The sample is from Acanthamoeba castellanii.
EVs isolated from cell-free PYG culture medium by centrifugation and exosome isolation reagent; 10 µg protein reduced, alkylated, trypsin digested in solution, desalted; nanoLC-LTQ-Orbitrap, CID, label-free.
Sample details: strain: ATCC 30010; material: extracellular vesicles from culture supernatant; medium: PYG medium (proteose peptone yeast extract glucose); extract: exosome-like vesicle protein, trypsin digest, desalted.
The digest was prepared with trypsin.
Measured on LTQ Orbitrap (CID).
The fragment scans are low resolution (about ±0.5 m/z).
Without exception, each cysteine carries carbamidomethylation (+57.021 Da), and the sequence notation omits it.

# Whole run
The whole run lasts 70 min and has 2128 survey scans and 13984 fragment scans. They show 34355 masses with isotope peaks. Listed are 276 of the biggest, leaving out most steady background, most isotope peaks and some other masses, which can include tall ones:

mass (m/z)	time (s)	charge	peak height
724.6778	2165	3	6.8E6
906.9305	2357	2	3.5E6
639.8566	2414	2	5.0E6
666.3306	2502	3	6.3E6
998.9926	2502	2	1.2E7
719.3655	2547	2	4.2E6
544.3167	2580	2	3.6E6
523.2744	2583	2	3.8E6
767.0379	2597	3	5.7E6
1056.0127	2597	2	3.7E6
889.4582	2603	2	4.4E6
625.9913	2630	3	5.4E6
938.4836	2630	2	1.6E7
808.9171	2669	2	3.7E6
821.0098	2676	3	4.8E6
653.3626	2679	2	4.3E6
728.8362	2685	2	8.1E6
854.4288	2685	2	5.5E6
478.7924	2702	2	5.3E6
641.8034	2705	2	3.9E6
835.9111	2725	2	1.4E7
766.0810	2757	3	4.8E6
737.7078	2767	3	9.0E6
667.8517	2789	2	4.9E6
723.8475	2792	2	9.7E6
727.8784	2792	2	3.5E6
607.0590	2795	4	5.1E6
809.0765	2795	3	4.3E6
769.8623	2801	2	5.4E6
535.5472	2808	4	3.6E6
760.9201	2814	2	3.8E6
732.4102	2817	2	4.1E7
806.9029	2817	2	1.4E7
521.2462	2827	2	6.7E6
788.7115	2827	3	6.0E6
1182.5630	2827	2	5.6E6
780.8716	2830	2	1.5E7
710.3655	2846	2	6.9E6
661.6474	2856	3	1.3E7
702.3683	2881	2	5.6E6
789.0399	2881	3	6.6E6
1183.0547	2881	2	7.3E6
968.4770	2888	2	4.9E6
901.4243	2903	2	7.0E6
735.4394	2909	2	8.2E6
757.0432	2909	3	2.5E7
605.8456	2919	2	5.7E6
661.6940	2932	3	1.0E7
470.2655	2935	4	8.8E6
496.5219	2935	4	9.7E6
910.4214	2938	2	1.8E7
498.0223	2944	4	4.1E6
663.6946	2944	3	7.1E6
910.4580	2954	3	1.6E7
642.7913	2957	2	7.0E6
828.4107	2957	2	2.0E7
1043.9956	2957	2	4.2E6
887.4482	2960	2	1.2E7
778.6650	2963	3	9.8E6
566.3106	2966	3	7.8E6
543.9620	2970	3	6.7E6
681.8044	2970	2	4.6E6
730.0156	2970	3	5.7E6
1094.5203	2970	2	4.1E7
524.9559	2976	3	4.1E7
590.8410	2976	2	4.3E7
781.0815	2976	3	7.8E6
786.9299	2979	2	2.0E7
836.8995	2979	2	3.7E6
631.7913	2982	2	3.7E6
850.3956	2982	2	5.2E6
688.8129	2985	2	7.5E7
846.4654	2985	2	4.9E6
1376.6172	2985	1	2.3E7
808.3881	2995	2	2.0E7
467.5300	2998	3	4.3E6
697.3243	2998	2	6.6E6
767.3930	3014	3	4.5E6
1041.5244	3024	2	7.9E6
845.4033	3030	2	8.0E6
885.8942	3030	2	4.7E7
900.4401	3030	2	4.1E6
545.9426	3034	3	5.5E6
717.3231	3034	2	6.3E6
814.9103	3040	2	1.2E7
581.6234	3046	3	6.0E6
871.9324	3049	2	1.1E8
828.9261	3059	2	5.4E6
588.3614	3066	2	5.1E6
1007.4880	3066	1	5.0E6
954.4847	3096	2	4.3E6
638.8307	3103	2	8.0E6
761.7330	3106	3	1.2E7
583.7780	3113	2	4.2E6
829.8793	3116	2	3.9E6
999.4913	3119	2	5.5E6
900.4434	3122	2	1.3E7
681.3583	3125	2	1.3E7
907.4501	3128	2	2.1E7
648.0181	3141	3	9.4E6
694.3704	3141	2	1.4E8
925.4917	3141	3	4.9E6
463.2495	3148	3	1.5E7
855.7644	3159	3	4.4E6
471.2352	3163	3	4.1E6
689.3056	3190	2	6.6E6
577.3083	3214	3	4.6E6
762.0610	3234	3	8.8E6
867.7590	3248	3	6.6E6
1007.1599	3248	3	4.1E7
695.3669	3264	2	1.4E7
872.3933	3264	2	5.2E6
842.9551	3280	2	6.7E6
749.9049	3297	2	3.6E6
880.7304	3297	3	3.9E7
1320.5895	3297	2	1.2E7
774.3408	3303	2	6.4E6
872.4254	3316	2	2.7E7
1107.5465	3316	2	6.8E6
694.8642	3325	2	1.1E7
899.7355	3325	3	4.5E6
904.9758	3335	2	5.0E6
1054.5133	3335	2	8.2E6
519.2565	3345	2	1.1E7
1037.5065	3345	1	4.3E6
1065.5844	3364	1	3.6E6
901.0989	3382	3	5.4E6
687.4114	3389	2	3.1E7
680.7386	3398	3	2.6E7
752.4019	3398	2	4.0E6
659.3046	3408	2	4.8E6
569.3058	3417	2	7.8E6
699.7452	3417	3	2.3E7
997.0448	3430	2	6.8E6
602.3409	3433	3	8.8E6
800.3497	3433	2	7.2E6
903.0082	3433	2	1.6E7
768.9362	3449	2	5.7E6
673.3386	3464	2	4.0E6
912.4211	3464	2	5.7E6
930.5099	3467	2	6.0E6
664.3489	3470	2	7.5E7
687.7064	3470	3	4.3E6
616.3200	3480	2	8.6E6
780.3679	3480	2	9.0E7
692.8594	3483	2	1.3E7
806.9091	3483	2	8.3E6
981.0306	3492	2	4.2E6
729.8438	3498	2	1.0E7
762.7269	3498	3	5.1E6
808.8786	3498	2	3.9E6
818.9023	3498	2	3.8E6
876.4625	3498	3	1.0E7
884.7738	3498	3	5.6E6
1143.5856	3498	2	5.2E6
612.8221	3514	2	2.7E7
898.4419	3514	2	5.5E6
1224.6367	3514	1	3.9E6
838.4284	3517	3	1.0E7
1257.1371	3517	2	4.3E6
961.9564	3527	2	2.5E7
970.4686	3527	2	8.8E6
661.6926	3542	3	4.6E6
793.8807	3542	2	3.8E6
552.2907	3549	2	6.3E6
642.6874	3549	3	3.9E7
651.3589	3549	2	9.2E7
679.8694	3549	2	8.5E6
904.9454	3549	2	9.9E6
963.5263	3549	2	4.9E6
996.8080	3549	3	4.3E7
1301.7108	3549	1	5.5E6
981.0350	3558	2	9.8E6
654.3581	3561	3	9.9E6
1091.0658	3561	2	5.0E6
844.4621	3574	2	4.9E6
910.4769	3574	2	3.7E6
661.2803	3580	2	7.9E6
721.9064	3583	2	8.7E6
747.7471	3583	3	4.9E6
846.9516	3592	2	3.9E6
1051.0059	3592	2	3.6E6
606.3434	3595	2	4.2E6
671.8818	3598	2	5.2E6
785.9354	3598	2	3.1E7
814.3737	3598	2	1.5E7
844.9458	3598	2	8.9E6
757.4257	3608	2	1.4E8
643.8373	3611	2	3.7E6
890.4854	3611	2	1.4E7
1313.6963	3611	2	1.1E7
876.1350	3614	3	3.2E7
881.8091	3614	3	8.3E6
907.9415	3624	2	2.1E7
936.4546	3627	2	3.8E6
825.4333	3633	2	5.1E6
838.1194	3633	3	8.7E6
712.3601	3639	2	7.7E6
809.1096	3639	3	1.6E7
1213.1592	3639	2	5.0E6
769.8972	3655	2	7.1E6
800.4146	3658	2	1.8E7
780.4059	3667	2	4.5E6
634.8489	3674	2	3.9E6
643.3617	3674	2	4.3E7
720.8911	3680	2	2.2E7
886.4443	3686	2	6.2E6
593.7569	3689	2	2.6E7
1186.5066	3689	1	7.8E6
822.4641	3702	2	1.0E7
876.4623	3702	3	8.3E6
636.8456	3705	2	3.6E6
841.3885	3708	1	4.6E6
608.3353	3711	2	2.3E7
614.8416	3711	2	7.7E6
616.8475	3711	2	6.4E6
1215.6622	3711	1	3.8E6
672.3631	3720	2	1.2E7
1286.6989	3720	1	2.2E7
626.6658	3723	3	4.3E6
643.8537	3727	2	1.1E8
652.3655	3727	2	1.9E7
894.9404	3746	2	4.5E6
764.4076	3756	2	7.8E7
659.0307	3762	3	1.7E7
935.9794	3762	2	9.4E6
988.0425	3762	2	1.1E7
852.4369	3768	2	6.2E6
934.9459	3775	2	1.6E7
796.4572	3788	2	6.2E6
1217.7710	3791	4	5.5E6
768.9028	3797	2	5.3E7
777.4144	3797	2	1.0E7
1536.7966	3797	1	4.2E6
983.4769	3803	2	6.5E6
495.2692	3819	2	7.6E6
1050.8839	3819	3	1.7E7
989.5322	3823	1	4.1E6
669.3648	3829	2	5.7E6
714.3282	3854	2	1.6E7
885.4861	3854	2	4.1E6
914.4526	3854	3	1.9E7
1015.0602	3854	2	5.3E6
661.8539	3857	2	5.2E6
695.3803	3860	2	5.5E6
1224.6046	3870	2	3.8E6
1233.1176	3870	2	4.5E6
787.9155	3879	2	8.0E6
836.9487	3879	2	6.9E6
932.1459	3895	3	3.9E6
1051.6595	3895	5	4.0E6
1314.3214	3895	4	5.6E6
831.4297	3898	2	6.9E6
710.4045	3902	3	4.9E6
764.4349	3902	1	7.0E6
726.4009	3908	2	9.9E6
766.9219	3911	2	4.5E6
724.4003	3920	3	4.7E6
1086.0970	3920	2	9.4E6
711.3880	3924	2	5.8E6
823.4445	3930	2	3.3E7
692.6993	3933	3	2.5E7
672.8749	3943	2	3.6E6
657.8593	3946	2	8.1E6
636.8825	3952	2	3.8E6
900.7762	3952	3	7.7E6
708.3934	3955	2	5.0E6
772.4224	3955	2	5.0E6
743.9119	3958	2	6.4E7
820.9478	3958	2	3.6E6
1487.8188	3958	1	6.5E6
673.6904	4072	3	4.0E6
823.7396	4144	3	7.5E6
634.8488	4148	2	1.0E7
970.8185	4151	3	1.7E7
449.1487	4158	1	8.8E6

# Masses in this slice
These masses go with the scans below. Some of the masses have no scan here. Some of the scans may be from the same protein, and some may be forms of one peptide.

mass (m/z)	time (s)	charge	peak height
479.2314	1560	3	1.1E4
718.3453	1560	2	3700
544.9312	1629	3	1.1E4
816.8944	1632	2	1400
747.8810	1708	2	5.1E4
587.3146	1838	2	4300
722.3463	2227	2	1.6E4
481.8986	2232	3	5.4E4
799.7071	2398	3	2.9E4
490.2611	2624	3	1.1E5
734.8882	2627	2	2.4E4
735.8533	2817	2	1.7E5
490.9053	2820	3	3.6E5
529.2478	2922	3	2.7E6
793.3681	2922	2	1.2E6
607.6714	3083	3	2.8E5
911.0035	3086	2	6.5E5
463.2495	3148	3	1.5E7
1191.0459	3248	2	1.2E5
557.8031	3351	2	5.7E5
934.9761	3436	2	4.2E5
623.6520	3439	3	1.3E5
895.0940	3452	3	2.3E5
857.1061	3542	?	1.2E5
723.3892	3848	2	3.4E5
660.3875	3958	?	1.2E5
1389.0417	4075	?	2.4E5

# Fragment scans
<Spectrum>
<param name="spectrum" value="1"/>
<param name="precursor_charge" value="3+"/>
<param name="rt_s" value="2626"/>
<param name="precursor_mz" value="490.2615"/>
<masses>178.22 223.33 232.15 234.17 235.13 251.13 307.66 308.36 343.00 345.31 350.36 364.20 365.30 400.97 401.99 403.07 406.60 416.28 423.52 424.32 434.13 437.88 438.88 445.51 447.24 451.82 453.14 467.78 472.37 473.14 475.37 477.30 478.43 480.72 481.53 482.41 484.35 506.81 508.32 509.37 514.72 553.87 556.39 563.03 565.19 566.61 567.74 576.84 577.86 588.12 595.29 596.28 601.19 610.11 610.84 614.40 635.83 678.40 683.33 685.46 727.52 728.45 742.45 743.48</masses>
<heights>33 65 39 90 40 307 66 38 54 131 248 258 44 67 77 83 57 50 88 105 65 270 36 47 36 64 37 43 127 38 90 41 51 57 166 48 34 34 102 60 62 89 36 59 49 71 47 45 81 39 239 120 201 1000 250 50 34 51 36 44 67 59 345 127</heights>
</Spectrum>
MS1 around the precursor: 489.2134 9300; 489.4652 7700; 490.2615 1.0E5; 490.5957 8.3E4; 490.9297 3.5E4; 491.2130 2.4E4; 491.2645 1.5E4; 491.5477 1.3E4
Ions assigned:
- y2, 232.15
- y3, 345.31
- y4, 508.32
- y5, 595.29
- y6, 742.45
- y10^2+, 610.11
- b2, 251.13
- b5, 614.40
- b6, 727.52
- b6^2+, 364.20
- b7^2+, 437.88
- b8^2+, 481.53
- b8-H2O^2+, 472.37
- b9-H2O^2+, 553.87
- y5 13C, 596.28
- y6 13C, 743.48
Peptide call: LHPHEIFSYLGR
ID confidence: 99%
Other contenders: none close
Protein: Proteasome subunit beta (ACA1_159830, L8HAD3)

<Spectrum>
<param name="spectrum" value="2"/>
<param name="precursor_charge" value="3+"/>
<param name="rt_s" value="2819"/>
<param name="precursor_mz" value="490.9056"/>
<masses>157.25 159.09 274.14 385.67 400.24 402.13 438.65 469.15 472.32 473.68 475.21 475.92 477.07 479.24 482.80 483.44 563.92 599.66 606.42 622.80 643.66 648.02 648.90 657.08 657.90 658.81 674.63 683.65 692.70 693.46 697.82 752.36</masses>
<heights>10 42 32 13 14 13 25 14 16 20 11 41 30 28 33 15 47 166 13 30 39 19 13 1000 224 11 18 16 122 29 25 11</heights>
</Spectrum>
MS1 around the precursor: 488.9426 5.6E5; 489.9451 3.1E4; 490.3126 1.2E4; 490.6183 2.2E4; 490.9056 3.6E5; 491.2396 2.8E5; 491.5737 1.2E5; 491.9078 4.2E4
Ions assigned:
- y8^2+, 563.92
- y9^2+, 599.66
- y10^2+, 657.08
- y11^2+, 692.70
- b3, 274.14
Peptide call: SADAWEHWEVIK
ID confidence: 99%
Other contenders: none close
Protein: Fascin subfamily protein (ACA1_234030, L8H129)

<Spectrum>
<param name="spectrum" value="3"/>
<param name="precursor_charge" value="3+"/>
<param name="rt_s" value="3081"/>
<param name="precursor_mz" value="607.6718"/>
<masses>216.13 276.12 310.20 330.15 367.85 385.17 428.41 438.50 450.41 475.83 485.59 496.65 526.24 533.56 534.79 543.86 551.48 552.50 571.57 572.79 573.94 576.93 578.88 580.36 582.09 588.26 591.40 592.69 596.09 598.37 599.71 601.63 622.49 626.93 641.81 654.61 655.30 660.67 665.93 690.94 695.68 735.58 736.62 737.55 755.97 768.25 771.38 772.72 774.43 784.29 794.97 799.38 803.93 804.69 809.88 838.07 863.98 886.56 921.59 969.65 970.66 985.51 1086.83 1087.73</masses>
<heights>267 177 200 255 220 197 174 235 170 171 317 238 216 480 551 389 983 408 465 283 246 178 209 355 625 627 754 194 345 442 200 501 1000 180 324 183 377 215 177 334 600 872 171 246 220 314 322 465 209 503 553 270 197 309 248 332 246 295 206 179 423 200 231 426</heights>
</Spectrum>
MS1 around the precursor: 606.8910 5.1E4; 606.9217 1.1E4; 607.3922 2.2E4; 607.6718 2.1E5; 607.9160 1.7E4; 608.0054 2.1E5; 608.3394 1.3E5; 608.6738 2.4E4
Ions assigned:
- y2, 310.20
- y3, 438.50
- y4, 551.48
- y5, 622.49
- y6, 735.58
- y8, 921.59
- y12^2+, 641.81
- y15^2+, 803.93
- b3, 330.15
- b8, 799.38
- b11, 1086.83
- b11^2+, 543.86
- b16^2+, 838.07
- b10-H2O, 969.65
- b10-H2O^2+, 485.59
- b13-H2O^2+, 626.93
- y4 13C, 552.50
- y6 13C, 736.62
Peptide call: TLDPITTGTSVLAIQYK
ID confidence: 99%
Other contenders: none close
Protein: Proteasome subunit beta (ACA1_159830, L8HAD3)

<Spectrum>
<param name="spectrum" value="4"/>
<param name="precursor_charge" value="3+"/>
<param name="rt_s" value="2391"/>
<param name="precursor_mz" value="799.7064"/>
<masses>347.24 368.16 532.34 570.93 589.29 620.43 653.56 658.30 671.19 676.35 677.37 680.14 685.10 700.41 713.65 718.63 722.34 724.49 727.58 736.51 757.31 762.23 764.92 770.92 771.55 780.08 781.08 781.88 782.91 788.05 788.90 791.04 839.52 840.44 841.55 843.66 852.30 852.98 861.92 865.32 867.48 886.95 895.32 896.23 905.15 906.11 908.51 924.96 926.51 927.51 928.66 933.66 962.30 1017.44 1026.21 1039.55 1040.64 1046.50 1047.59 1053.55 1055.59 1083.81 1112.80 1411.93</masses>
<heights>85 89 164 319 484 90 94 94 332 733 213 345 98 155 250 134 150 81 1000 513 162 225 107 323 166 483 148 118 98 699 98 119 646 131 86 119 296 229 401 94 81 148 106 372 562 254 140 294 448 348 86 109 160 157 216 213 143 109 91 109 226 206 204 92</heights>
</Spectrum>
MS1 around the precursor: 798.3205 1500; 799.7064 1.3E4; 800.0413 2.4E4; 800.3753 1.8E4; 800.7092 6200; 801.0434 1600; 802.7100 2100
Ions assigned:
- y3, 347.24
- y5, 532.34
- y6, 589.29
- y7, 676.35
- y8, 839.52
- y9, 926.51
- y10, 1039.55
- y11^2+, 570.93
- y20^2+, 1055.59
- b8, 867.48
- b10, 1053.55
- b13^2+, 680.14
- b14^2+, 736.51
- b15^2+, 780.08
- b17^2+, 905.15
- b18^2+, 933.66
- b19^2+, 962.30
- b20^2+, 1026.21
- b21^2+, 1083.81
- y7-H2O, 658.30
- y9-H2O, 908.51
- b12-H2O^2+, 620.43
- b14-H2O^2+, 727.58
- b17-H2O^2+, 896.23
- a7, 724.49
- y22^3+ or b15-H2O^2+, 770.92
- y7 13C, 677.37
- y8 13C, 840.44
- y10 13C, 1040.64
Peptide call: SSLPNRPDDAGFTLSYSGGQDGR
ID confidence: 99%
Other contenders: none close
Protein: MRH domain-containing protein (ACA1_029530, L8H8N2)

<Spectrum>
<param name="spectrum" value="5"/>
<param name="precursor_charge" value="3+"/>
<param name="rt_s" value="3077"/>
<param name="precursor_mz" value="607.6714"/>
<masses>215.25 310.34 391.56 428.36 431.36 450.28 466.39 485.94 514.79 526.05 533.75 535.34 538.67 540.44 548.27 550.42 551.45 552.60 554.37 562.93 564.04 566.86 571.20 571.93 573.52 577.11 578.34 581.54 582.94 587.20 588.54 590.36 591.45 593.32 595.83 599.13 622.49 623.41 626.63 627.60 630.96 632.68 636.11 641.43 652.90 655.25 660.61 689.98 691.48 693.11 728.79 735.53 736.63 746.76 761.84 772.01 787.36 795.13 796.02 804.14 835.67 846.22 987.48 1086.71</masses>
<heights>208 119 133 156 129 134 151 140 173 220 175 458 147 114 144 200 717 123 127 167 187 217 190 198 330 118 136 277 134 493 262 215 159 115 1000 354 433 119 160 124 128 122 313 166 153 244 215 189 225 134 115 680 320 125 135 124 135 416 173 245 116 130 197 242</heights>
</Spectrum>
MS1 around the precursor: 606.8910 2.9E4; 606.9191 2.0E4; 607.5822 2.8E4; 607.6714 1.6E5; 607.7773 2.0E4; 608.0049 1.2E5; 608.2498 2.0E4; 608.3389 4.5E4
Same precursor as scan 3 and at about the same time. Recurring here: that scan's b11, y2, y4, y5, y6 and y15^2+.
Ions assigned:
- y2, 310.34
- y4, 551.45
- y5, 622.49
- y6, 735.53
- y14^2+, 746.76
- y15^2+, 804.14
- b2, 215.25
- b11, 1086.71
- b13^2+, 636.11
- y15-H2O^2+, 795.13
- b5 or y10^2+, 540.44
- b6 or y12^2+, 641.43
- y4 13C, 552.60
- y6 13C, 736.63
Peptide call: TLDPITTGTSVLAIQYK
ID confidence: 99%
Other contenders: none close
Protein: Proteasome subunit beta (ACA1_159830, L8HAD3)

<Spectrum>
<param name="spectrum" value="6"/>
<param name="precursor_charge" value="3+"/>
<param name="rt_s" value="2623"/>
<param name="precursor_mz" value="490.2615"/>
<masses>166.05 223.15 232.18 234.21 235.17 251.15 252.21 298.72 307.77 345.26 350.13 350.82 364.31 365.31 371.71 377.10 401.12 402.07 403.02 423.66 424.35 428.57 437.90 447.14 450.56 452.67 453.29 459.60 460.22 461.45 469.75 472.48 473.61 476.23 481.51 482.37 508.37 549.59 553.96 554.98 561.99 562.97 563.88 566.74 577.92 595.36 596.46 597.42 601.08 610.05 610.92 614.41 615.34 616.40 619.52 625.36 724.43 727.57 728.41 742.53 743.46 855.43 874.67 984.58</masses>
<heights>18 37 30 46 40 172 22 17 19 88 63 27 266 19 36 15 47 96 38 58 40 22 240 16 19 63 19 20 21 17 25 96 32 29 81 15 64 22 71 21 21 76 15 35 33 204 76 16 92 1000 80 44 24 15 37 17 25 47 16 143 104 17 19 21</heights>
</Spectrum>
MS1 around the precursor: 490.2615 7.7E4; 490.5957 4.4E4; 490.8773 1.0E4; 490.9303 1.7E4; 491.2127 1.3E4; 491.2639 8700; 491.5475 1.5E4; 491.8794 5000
Same precursor as scan 1 and at about the same time. Shared peaks include scan 1's b7^2+, b8^2+, y2, y3, y4, y5, y6 and y10^2+.
Ions assigned:
- y2, 232.18
- y3, 345.26
- y4, 508.37
- y5, 595.36
- y6, 742.53
- y6^2+, 371.71
- y8, 984.58
- y10^2+, 610.05
- b2, 251.15
- b5, 614.41
- b6, 727.57
- b6^2+, 364.31
- b7^2+, 437.90
- b8^2+, 481.51
- b9^2+, 562.97
- b10^2+, 619.52
- y6-H2O, 724.43
- y10-H2O^2+, 601.08
- b8-H2O^2+, 472.48
- a2, 223.15
- b5 13C, 615.34
- b6 13C, 728.41
Peptide call: LHPHEIFSYLGR
ID confidence: 99%
Other contenders: none close
Protein: Proteasome subunit beta (ACA1_159830, L8HAD3)

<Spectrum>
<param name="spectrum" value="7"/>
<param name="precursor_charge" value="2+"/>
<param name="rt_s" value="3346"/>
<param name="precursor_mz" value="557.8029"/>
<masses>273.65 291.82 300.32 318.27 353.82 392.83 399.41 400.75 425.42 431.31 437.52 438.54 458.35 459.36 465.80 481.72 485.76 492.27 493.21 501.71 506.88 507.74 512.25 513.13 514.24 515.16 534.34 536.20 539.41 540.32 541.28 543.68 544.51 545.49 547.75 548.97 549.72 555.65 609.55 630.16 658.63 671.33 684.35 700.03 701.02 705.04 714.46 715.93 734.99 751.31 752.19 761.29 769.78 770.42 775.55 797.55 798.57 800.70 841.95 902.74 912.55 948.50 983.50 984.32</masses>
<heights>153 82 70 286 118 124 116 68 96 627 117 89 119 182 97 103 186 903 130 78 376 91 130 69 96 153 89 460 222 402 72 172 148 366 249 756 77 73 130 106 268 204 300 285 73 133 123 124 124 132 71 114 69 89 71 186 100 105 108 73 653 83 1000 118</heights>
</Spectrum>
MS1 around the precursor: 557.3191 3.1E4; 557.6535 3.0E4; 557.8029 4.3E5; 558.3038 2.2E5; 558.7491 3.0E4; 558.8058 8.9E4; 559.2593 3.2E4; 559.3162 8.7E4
Ions assigned:
- y3, 318.27
- y4, 431.31
- b6, 684.35
- b7, 797.55
- b8, 912.55
- b9, 983.50
- y3-H2O, 300.32
- p-H2O^2+, 548.97
- b7 13C, 798.57
- b9 13C, 984.32
Peptide call: VIQDDLIDAL
ID confidence: 99%
Other contenders: none close
Protein: Frizzled/Smoothened family membrane region protein (ACA1_093560, L8GI96)

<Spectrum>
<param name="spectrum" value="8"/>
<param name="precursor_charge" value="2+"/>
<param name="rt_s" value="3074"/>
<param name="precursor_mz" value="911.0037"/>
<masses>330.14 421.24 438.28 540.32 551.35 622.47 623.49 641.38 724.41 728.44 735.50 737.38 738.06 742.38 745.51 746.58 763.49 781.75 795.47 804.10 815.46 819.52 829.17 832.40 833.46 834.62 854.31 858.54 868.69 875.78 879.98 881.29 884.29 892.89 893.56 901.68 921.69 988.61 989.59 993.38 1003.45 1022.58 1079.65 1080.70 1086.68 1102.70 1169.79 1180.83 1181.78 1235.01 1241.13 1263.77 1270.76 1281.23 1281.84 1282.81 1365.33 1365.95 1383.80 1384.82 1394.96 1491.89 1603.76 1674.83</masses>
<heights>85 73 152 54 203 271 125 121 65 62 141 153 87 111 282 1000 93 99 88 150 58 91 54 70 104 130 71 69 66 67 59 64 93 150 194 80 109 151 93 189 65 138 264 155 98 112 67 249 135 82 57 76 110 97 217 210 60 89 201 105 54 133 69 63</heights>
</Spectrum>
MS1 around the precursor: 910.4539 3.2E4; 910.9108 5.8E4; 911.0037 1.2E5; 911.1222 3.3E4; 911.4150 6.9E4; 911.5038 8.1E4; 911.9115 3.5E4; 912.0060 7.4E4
Same neutral mass as scan 5, in a different charge state and at about the same time. Shared peaks include scan 5's b11, y4, y5, y6, y14^2+ and y15^2+.
Ions assigned:
- y3, 438.28
- y4, 551.35
- y5, 622.47
- y6, 735.50
- y7, 834.62
- y8, 921.69
- y9, 1022.58
- y10, 1079.65
- y11, 1180.83
- y12, 1281.84
- y13, 1394.96
- y14, 1491.89
- y14^2+, 746.58
- y15^2+, 804.10
- b3, 330.14
- b5, 540.32
- b6, 641.38
- b7, 742.38
- b11, 1086.68
- b13, 1270.76
- b14, 1383.80
- b16, 1674.83
- y3-NH3, 421.24
- y12-H2O, 1263.77
- b7-H2O, 724.41
- y5 13C, 623.49
- y10 13C, 1080.70
- y11 13C, 1181.78
- y12 13C, 1282.81
- b14 13C, 1384.82
Peptide call: TLDPITTGTSVLAIQYK
ID confidence: 99%
Other contenders: none close
Protein: Proteasome subunit beta (ACA1_159830, L8HAD3)

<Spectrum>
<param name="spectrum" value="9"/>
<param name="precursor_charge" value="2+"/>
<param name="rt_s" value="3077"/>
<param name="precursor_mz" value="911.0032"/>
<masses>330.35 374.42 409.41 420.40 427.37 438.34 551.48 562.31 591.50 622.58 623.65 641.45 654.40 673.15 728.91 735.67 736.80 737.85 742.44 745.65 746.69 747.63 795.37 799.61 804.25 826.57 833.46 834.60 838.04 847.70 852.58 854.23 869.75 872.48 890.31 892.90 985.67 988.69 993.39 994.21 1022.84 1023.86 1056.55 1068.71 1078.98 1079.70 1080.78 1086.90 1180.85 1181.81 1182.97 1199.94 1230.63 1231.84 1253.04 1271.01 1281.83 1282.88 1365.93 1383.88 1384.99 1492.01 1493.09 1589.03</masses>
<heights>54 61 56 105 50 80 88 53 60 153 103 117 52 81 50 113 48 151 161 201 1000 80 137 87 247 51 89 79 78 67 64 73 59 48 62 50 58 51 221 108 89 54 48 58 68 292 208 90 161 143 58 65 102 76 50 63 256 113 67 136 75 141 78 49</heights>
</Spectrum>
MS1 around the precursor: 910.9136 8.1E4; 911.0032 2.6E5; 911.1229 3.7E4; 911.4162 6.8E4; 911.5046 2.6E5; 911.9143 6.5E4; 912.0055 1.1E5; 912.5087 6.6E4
The same neutral mass as scan 5, in a different charge state and at about the same time. Recurring here: scan 5's b11, y4, y5, y6, y14^2+ and y15^2+.
Ions assigned:
- y3, 438.34
- y4, 551.48
- y5, 622.58
- y6, 735.67
- y9, 1022.84
- y10, 1079.70
- y11, 1180.85
- y12, 1281.83
- y14, 1492.01
- y14^2+, 746.69
- y15^2+, 804.25
- b3, 330.35
- b4, 427.37
- b6, 641.45
- b7, 742.44
- b8, 799.61
- b11, 1086.90
- b12, 1199.94
- b13, 1271.01
- b14, 1383.88
- y3-H2O, 420.40
- y14-H2O^2+, 737.85
- y15-H2O, 1589.03
- y15-H2O^2+, 795.37
- b4-H2O, 409.41
- b11-H2O, 1068.71
- b14-H2O, 1365.93
- y6 13C, 736.80
- y9 13C, 1023.86
- y10 13C, 1080.78
- y12 13C, 1282.88
- b14 13C, 1384.99
- y14 13C, 1493.09
Peptide call: TLDPITTGTSVLAIQYK
ID confidence: 99%
Other contenders: none close
Protein: Proteasome subunit beta (ACA1_159830, L8HAD3)

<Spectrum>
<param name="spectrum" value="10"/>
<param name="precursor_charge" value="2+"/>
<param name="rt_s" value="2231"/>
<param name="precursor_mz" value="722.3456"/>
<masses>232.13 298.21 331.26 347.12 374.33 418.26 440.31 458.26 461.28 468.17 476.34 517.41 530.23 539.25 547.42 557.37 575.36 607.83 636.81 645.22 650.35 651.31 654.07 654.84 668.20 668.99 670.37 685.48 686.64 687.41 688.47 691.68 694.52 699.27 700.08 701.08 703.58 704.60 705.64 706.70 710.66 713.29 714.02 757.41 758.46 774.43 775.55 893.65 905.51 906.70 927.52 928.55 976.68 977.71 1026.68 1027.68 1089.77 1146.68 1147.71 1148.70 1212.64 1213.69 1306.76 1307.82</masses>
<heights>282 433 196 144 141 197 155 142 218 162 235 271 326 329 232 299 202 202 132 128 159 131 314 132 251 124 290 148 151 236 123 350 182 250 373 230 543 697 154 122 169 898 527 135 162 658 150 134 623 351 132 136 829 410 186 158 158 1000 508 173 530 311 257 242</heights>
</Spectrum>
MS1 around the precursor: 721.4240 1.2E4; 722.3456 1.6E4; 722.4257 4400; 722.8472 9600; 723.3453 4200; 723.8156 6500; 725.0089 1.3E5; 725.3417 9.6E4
Ions assigned:
- y2, 232.13
- y3, 347.12
- y4, 418.26
- y5, 517.41
- y7, 687.41
- y8, 774.43
- y9, 905.51
- y10, 976.68
- y11, 1089.77
- y12, 1146.68
- y13, 1306.76
- y13^2+, 654.07
- b2, 298.21
- b4, 468.17
- b5, 539.25
- b6, 670.37
- b7, 757.41
- b9, 927.52
- b10, 1026.68
- b12, 1212.64
- a4, 440.31
- p-H2O^2+, 713.29
- y7 13C, 688.47
- y8 13C, 775.55
- y9 13C, 906.70
- y10 13C, 977.71
- y12 13C, 1147.71
- b12 13C, 1213.69
- y13 13C, 1307.82
Peptide call: HCGLAMSGLVADGR
ID confidence: 99%
Other contenders: none close
Protein: Proteasome subunit alpha type (ACA1_072980, L8HDS9)

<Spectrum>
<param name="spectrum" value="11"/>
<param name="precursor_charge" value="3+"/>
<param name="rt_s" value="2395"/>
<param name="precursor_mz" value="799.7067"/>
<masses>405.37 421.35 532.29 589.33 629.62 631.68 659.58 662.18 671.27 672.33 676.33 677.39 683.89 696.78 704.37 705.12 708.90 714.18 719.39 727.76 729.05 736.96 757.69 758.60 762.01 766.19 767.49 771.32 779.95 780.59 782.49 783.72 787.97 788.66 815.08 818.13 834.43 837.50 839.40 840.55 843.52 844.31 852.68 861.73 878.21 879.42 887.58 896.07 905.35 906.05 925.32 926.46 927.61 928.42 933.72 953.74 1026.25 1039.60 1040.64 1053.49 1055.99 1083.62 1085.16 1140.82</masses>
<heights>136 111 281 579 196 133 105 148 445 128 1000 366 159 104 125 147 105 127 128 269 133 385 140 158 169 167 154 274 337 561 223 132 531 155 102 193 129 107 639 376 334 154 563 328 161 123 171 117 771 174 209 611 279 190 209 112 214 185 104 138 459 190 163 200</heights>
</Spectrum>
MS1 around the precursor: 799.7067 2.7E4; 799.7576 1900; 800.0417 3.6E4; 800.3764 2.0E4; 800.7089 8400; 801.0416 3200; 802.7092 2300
Same precursor as scan 4 and at about the same time. The peaks in common include scan 4's b20^2+, b21^2+, y5, y6, y7, y8, y9 and y10.
Ions assigned:
- y5, 532.29
- y6, 589.33
- y7, 676.33
- y8, 839.40
- y9, 926.46
- y10, 1039.60
- y15^2+, 766.19
- b10, 1053.49
- b12^2+, 629.62
- b15^2+, 779.95
- b16^2+, 861.73
- b17^2+, 905.35
- b18^2+, 933.72
- b20^2+, 1026.25
- b21^2+, 1083.62
- b16-H2O^2+, 852.68
- b17-H2O^2+, 896.07
- y7 13C, 677.39
- y8 13C, 840.55
- y9 13C, 927.61
- y10 13C, 1040.64
Peptide call: SSLPNRPDDAGFTLSYSGGQDGR
ID confidence: 99%
Other contenders: none close
Protein: MRH domain-containing protein (ACA1_029530, L8H8N2)

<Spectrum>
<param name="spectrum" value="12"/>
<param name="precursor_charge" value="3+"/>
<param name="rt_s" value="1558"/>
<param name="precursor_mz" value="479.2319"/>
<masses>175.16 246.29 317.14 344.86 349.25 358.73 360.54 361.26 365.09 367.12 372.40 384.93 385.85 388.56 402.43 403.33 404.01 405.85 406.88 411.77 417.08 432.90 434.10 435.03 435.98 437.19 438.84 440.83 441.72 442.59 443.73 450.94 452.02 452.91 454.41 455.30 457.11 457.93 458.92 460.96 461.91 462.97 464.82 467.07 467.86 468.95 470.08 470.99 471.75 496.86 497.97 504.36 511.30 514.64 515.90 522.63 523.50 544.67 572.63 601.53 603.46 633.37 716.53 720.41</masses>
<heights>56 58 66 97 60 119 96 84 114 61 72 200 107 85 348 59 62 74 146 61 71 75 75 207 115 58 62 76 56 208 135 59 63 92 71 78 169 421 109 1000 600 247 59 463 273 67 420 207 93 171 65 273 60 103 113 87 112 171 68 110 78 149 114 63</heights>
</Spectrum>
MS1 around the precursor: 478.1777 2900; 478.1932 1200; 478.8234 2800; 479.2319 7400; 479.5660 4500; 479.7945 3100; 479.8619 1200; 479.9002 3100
Ions assigned:
- y1, 175.16
- y2, 246.29
- y4, 504.36
- y5, 633.37
- y6, 720.41
- y9^2+, 523.50
- y10^2+, 601.53
- b5, 603.46
- b6, 716.53
- b6^2+, 358.73
- b7^2+, 402.43
- b8^2+, 467.07
- b8-H2O^2+, 457.93
Peptide call: AYRPDLSEEEAR
ID confidence: 99%
Other contenders: none close
Protein: Proteasome subunit beta (ACA1_159830, L8HAD3)

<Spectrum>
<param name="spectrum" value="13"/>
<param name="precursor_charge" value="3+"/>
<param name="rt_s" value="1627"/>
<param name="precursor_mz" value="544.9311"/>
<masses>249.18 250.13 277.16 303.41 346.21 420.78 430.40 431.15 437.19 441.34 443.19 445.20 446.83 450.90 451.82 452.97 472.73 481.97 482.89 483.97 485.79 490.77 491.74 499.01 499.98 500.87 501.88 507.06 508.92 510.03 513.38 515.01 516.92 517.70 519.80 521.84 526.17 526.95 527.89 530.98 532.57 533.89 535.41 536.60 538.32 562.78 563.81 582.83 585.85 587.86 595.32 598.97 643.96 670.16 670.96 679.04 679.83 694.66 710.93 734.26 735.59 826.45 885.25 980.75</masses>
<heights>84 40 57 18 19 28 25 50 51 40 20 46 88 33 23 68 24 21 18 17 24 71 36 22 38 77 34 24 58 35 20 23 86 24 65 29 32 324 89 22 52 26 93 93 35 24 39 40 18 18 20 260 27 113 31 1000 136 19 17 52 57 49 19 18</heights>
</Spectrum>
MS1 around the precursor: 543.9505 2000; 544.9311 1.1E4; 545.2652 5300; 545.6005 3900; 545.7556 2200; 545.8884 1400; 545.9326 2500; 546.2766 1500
Ions assigned:
- y4, 445.20
- y11^2+, 598.97
- y12^2+, 679.04
- y13^2+, 735.59
- b2, 277.16
- b3, 437.19
- b9^2+, 538.32
- a2, 249.18
- y12-H2O^2+ or y12-NH3^2+, 670.16
Peptide call: YICSEPSHTIVGNR
ID confidence: 99%
Other contenders: none close
Protein: Fascin subfamily protein (ACA1_234030, L8H129)

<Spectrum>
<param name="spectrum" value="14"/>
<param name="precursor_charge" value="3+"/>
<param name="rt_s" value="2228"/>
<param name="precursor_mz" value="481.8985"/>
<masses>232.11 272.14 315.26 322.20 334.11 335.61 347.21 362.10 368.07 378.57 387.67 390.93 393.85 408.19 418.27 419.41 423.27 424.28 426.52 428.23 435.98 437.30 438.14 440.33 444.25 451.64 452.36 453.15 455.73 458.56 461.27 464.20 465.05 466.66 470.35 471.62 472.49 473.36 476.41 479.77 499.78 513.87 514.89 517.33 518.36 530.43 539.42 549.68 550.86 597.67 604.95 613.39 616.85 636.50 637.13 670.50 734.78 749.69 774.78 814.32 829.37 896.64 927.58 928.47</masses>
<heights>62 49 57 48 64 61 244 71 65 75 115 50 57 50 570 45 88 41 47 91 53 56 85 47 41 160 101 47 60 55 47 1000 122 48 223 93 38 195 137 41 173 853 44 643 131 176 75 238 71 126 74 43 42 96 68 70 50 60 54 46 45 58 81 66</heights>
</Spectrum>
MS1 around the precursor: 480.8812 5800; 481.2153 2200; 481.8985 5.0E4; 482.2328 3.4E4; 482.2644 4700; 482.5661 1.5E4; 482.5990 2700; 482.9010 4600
The same neutral mass as scan 10, in a different charge state and at about the same time. Shared peaks include scan 10's b5, b9, y2, y3, y4 and y5.
Ions assigned:
- y2, 232.11
- y3, 347.21
- y4, 418.27
- y5, 517.33
- y8^2+, 387.67
- b5, 539.42
- b8, 814.32
- b9, 927.58
- b9^2+, 464.20
- b10^2+, 513.87
- b11^2+, 549.68
- y6-NH3, 613.39
- y4 13C, 419.41
- y5 13C, 518.36
Peptide call: HCGLAMSGLVADGR
ID confidence: 99%
Other contenders: none close
Protein: Proteasome subunit alpha type (ACA1_072980, L8HDS9)

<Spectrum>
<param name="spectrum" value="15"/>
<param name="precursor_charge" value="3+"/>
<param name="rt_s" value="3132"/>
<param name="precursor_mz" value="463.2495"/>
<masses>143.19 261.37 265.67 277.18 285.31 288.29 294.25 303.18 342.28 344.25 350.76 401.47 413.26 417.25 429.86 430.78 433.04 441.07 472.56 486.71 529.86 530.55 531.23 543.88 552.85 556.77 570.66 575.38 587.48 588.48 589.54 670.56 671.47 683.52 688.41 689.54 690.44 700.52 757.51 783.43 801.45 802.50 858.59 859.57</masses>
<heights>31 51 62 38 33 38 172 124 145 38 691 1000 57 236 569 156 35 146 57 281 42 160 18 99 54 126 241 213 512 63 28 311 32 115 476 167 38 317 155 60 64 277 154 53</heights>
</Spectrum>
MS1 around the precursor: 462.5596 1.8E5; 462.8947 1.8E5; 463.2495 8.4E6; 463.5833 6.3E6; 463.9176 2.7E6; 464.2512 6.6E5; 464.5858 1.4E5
Ions assigned:
- y3, 417.25
- y4, 530.55
- y4^2+, 265.67
- y6, 700.52
- y6^2+, 350.76
- y10^2+, 587.48
- b6, 688.41
- b8, 858.59
- b8^2+, 429.86
- b9^2+, 486.71
- y6-NH3, 683.52
- b4-NH3, 413.26
- b6 13C, 689.54
- b8 13C, 859.57
Peptide call: LTTNEEVALELR
ID confidence: 50%
Other contenders: another sequence or form [50%]
Protein: mRNA decay factorlike protein (ACA1_077250, L8GNZ8), if the peptide is right

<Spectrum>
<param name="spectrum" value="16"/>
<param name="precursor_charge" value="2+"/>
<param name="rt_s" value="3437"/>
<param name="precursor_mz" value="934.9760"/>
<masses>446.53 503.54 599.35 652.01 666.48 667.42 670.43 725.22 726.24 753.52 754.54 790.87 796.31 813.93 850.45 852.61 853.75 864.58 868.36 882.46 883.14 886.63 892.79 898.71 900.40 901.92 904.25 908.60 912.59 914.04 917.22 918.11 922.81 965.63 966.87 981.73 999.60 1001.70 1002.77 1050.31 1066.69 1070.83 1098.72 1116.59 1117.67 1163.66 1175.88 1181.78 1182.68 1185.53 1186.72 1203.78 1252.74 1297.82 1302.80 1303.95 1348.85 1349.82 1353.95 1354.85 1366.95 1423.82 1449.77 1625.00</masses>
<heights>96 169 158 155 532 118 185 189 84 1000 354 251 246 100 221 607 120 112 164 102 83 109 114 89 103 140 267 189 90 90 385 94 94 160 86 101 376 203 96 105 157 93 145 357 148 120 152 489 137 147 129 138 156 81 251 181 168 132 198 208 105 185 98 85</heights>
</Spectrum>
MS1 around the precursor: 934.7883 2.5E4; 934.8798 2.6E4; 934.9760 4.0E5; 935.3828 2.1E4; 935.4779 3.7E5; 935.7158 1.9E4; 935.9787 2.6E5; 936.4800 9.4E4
Ions assigned:
- y4, 446.53
- y5, 503.54
- y6, 666.48
- y7, 753.52
- y8, 852.61
- y9, 965.63
- y10, 1066.69
- y11, 1181.78
- y12, 1252.74
- y13, 1353.95
- b11, 1116.59
- b12, 1203.78
- b14, 1423.82
- b6-H2O, 599.35
- b7-H2O, 670.43
- b10-H2O, 999.60
- b11-H2O, 1098.72
- b13-H2O, 1348.85
- y6 13C, 667.42
- y7 13C, 754.54
- y8 13C, 853.75
- b11 13C, 1117.67
- y11 13C, 1182.68
- b13-H2O 13C, 1349.82
- y13 13C, 1354.85
Peptide call: DGVMLTADTLVSYGSLAR
ID confidence: 99%
Other contenders: none close
Protein: Proteasome subunit beta (ACA1_159830, L8HAD3)

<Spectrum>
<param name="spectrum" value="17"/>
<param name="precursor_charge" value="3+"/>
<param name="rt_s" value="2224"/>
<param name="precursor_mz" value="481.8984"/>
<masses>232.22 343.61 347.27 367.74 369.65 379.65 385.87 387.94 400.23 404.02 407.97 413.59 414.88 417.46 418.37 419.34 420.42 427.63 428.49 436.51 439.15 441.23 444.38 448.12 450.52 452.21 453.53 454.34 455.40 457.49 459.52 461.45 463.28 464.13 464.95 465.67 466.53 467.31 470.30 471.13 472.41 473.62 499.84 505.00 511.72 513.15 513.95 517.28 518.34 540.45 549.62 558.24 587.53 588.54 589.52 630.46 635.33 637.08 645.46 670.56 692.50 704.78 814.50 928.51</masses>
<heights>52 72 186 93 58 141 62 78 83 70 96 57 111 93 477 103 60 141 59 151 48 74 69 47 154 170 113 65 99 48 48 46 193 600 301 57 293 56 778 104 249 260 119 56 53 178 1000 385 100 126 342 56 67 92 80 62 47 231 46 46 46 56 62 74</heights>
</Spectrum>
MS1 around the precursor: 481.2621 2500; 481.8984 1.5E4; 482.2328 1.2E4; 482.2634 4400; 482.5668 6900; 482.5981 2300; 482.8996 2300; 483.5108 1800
The same precursor as scan 14 and at about the same time. Shared peaks include that scan's b9^2+, b10^2+, b11^2+, y2, y3, y4, y5 and y8^2+.
Ions assigned:
- y2, 232.22
- y3, 347.27
- y4, 418.37
- y5, 517.28
- y6, 630.46
- y8^2+, 387.94
- y9^2+, 453.53
- b8, 814.50
- b8^2+, 407.97
- b9^2+, 464.13
- b10^2+, 513.95
- b11^2+, 549.62
- b13^2+, 635.33
- y4-H2O, 400.23
- b9-H2O^2+, 455.40
- b11-H2O^2+, 540.45
- y4 13C, 419.34
- y5 13C, 518.34
Peptide call: HCGLAMSGLVADGR
ID confidence: 99%
Other contenders: none close
Protein: Proteasome subunit alpha type (ACA1_072980, L8HDS9)

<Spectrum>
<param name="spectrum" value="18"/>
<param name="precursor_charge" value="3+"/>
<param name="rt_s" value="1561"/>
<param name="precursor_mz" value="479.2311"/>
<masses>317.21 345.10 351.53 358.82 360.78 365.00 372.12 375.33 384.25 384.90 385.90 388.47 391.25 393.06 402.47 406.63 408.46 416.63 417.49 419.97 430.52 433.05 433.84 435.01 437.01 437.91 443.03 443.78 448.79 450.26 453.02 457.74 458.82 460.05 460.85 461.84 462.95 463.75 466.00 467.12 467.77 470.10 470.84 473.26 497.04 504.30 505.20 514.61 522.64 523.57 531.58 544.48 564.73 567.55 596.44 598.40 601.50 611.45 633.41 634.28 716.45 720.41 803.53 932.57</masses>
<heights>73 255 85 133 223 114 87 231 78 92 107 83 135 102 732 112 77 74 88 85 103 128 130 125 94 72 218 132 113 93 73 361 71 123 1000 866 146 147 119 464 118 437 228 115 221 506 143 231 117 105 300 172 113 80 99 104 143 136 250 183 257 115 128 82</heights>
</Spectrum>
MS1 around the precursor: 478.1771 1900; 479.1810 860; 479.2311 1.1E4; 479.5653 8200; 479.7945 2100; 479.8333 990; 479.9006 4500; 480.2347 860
Same precursor as scan 12 and at about the same time. The peaks in common include that scan's b6, b6^2+, b7^2+, b8^2+, y4, y5, y6 and y10^2+.
Ions assigned:
- y3, 375.33
- y4, 504.30
- y5, 633.41
- y5^2+, 317.21
- y6, 720.41
- y6^2+, 360.78
- y7^2+, 417.49
- y10^2+, 601.50
- b3, 391.25
- b6, 716.45
- b6^2+, 358.82
- b7, 803.53
- b7^2+, 402.47
- b8, 932.57
- b8^2+, 467.12
- b9^2+, 531.58
- y7-H2O^2+, 408.46
- b8-H2O^2+, 457.74
- y4 13C, 505.20
Peptide call: AYRPDLSEEEAR
ID confidence: 98%
Other contenders: none close
Protein: Proteasome subunit beta (ACA1_159830, L8HAD3)

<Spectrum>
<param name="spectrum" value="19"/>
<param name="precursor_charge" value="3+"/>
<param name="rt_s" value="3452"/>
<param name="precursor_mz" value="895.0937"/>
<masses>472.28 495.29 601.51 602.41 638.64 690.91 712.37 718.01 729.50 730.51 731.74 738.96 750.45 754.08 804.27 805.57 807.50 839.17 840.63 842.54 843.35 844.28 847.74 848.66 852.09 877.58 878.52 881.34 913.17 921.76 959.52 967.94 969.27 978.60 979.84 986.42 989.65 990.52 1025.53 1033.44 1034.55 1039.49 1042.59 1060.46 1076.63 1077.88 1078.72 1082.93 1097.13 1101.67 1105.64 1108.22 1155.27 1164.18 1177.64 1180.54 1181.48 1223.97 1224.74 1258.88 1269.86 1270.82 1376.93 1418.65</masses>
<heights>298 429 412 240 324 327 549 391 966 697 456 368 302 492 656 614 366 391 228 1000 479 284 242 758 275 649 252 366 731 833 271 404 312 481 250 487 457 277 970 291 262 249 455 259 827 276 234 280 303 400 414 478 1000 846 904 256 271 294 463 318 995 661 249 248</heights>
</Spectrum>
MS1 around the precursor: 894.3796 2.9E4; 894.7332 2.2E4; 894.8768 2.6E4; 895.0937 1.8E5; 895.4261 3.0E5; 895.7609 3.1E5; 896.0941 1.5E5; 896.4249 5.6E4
Ions assigned:
- y4, 472.28
- y5, 601.51
- y6, 729.50
- y7, 842.54
- y8, 989.65
- y9, 1076.63
- y13^2+, 754.08
- y17^2+, 967.94
- b6, 750.45
- b10, 1177.64
- b16^2+, 921.76
- b20^2+, 1164.18
- y7 13C, 843.35
- y8 13C, 990.52
Peptide call: IDFVCDPSKDPGEFSFLQEDPIK
ID confidence: 99%
Other contenders: none close
Protein: MRH domain-containing protein (ACA1_029530, L8H8N2)

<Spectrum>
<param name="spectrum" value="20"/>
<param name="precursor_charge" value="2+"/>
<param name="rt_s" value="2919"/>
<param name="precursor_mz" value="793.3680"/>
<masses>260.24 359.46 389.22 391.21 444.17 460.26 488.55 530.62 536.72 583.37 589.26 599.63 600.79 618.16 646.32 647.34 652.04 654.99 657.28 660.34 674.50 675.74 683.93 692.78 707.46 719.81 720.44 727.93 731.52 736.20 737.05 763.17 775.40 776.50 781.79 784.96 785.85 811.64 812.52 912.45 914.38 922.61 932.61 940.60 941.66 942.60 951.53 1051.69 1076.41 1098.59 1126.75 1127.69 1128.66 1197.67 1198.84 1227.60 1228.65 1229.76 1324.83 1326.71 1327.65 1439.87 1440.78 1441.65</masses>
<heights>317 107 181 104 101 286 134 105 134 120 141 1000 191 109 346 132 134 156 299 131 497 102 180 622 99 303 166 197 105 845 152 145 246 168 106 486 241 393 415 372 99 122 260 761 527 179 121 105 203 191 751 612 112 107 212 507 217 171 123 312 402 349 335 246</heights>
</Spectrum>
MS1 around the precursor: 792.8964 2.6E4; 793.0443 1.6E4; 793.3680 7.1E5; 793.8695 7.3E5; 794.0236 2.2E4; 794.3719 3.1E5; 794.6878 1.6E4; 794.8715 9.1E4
Against scan 2, this peptide measures about 115.03 Da heavier. The peaks in common include scan 2's y9^2+ and y11^2+. Shifted by that mass: scan 2's b3 to 389.22 (b4 here).
Ions assigned:
- y2, 260.24
- y3, 359.46
- y4, 488.55
- y5, 674.50
- y6, 811.64
- y7, 940.60
- y8, 1126.75
- y9, 1197.67
- y9^2+, 599.63
- y11^2+, 692.78
- y12^2+, 736.20
- b4, 389.22
- b5, 460.26
- b6, 646.32
- b7, 775.40
- b8, 912.45
- b9, 1098.59
- b10, 1227.60
- b11, 1326.71
- b12, 1439.87
- b12^2+, 720.44
- y7-H2O, 922.61
- b6 13C, 647.34
- y7 13C, 941.66
- y8 13C, 1127.69
- b10 13C, 1228.65
- b12 13C, 1440.78
Peptide call: DSADAWEHWEVIK
ID confidence: 99%
Other contenders: none close
Protein: Fascin subfamily protein (ACA1_234030, L8H129)

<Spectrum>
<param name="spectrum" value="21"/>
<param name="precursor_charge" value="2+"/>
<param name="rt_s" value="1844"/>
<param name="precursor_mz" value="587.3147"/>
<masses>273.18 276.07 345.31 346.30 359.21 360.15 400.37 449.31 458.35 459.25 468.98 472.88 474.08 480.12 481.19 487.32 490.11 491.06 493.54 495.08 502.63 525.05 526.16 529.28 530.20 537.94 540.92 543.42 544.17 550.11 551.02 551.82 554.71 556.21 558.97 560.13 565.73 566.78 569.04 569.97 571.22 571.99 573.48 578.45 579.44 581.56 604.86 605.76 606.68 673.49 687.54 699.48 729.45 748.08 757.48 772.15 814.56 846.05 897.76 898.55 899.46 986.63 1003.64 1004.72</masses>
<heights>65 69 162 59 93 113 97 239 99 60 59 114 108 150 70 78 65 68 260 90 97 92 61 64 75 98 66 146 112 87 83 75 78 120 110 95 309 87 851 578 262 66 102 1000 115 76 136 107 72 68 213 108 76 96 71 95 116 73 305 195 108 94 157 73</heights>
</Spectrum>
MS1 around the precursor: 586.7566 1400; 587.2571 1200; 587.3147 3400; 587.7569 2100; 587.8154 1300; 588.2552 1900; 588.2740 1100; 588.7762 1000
Ions assigned:
- y3, 345.31
- y4, 458.35
- y5, 529.28
- y7, 687.54
- y10, 1003.64
- y10^2+, 502.63
- b4, 400.37
- b5, 487.32
- b6, 544.17
- y8-NH3, 757.48
- y10-NH3, 986.63
- p-H2O^2+, 578.45
- y10 13C, 1004.72
Peptide call: AVDNSGTALGLR
ID confidence: 95%
Other contenders: none close
Protein: Proteasome subunit alpha type (ACA1_072980, L8HDS9)

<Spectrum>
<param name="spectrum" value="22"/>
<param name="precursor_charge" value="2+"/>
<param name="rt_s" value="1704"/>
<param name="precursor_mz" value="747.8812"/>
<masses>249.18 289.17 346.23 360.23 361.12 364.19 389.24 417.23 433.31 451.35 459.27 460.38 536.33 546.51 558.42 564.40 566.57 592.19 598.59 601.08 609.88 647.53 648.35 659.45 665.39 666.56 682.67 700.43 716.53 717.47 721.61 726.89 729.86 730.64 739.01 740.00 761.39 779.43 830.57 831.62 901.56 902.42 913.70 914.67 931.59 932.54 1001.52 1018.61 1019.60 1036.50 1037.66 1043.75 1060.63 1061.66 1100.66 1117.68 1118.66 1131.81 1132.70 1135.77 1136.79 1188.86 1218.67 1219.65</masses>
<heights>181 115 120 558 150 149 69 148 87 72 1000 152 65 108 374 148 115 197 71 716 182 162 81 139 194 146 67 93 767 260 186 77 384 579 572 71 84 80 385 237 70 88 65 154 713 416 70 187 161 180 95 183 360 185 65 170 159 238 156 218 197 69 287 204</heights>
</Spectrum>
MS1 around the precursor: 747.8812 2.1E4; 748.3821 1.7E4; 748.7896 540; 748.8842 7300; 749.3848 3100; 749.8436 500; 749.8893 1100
Ions assigned:
- y2, 289.17
- y3, 360.23
- y4, 459.27
- y5, 558.42
- y6, 659.45
- y7, 716.53
- y8, 830.57
- y9, 931.59
- y10, 1060.63
- y11^2+, 566.57
- y12, 1218.67
- y12^2+, 609.88
- b3, 364.19
- b5, 564.40
- b6, 665.39
- b7, 779.43
- b10, 1036.50
- b11, 1135.77
- y9-H2O, 913.70
- b3-H2O, 346.23
- b4-H2O, 417.23
- b7-H2O, 761.39
- b10-H2O, 1018.61
- b11-H2O, 1117.68
- b12-H2O, 1188.86
- a2, 249.18
- a5, 536.33
- p-H2O^2+, 739.01
- y3 13C, 361.12
- y4 13C, 460.38
- y7 13C, 717.47
- y8 13C, 831.62
- y9 13C, 932.54
- b10 13C, 1037.66
- y10 13C, 1061.66
- b11 13C, 1136.79
- y12 13C, 1219.65
Peptide call: YLSAETNGTVVANR
ID confidence: 99%
Other contenders: none close
Protein: Fascin subfamily protein (ACA1_234030, L8H129)

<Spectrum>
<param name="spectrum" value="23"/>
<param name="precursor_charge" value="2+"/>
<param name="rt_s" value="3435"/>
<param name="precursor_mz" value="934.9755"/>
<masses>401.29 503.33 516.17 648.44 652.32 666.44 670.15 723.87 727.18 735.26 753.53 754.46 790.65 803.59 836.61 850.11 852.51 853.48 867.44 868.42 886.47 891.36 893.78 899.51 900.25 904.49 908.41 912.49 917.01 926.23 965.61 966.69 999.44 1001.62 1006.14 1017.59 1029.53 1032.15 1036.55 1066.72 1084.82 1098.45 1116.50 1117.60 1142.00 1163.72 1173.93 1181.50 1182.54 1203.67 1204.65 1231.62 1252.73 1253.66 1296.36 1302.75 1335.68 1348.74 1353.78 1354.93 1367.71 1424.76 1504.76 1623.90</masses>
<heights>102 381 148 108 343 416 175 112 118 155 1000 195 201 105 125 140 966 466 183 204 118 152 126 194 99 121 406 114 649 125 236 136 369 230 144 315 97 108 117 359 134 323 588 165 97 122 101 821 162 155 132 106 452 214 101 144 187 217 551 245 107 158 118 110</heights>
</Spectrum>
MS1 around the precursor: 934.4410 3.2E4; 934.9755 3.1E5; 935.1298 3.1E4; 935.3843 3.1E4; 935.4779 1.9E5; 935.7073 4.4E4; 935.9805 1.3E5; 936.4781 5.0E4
Same precursor as scan 16 and at about the same time. The peaks in common include scan 16's y6, y7, y8, y9, y10, y11, y12 and y13.
Ions assigned:
- y5, 503.33
- y6, 666.44
- y7, 753.53
- y8, 852.51
- y9, 965.61
- y10, 1066.72
- y11, 1181.50
- y12, 1252.73
- y13, 1353.78
- b5, 516.17
- b9, 904.49
- b10, 1017.59
- b11, 1116.50
- b12, 1203.67
- b16, 1623.90
- y6-H2O, 648.44
- y11-H2O, 1163.72
- y15-H2O^2+, 790.65
- b9-H2O, 886.47
- b13-H2O, 1348.74
- p-H2O^2+, 926.23
- y7 13C, 754.46
- y8 13C, 853.48
- y9 13C, 966.69
- b11 13C, 1117.60
- y11 13C, 1182.54
- b12 13C, 1204.65
- y12 13C, 1253.66
- y13 13C, 1354.93
Peptide call: DGVMLTADTLVSYGSLAR
ID confidence: 99%
Other contenders: none close
Protein: Proteasome subunit beta (ACA1_159830, L8HAD3)

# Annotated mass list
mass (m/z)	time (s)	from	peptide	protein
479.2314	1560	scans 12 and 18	AYRPDLSEEEAR	Proteasome subunit beta (L8HAD3)
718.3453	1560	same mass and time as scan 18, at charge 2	AYRPDLSEEEAR	Proteasome subunit beta (L8HAD3)
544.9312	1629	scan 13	YICSEPSHTIVGNR	Fascin subfamily protein (L8H129)
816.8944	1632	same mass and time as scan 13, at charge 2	YICSEPSHTIVGNR	Fascin subfamily protein (L8H129)
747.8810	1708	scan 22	YLSAETNGTVVANR	Fascin subfamily protein (L8H129)
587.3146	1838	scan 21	AVDNSGTALGLR	Proteasome subunit alpha type (L8HDS9)
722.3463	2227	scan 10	HCGLAMSGLVADGR	Proteasome subunit alpha type (L8HDS9)
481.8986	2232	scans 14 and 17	HCGLAMSGLVADGR	Proteasome subunit alpha type (L8HDS9)
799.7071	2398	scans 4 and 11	SSLPNRPDDAGFTLSYSGGQDGR	MRH domain-containing protein (L8H8N2)
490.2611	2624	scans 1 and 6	LHPHEIFSYLGR	Proteasome subunit beta (L8HAD3)
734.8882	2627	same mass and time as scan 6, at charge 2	LHPHEIFSYLGR	Proteasome subunit beta (L8HAD3)
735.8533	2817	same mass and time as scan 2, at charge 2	SADAWEHWEVIK	Fascin subfamily protein (L8H129)
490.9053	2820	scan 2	SADAWEHWEVIK	Fascin subfamily protein (L8H129)
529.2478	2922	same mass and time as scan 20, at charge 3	DSADAWEHWEVIK	Fascin subfamily protein (L8H129)
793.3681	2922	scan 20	DSADAWEHWEVIK	Fascin subfamily protein (L8H129)
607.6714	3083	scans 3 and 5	TLDPITTGTSVLAIQYK	Proteasome subunit beta (L8HAD3)
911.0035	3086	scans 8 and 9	TLDPITTGTSVLAIQYK	Proteasome subunit beta (L8HAD3)
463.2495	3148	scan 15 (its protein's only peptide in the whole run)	LTTNEEVALELR (only a guess)	mRNA decay factorlike protein (L8GNZ8), if the peptide is right (rests on one peptide)
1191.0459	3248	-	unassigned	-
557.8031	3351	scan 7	VIQDDLIDAL	Frizzled/Smoothened family membrane region protein (L8GI96)
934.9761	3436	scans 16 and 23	DGVMLTADTLVSYGSLAR	Proteasome subunit beta (L8HAD3)
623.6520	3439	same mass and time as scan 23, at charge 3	DGVMLTADTLVSYGSLAR	Proteasome subunit beta (L8HAD3)
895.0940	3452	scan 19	IDFVCDPSKDPGEFSFLQEDPIK	MRH domain-containing protein (L8H8N2)
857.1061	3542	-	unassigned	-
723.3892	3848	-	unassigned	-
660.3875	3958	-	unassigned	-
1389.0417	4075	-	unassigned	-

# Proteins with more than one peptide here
- Scans 1, 3, 5, 6, 8, 9, 12, 16, 18 and 23: 4 peptides of Proteasome subunit beta (ACA1_159830, L8HAD3). These scans cover residues 47-81, 129-140 and 199-210 of its 266 residues.
- Scans 2, 13, 20 and 22: 4 peptides of Fascin subfamily protein (ACA1_234030, L8H129). These scans cover residues 14-40 and 55-68 of its 127 residues.
- Scans 4, 11 and 19: 2 peptides of MRH domain-containing protein (ACA1_029530, L8H8N2). These scans cover residues 90-112 and 116-138 of its 212 residues.
- Scans 10, 14, 17 and 21: 2 peptides of Proteasome subunit alpha type (ACA1_072980, L8HDS9). These scans cover residues 30-41 and 73-86 of its 254 residues.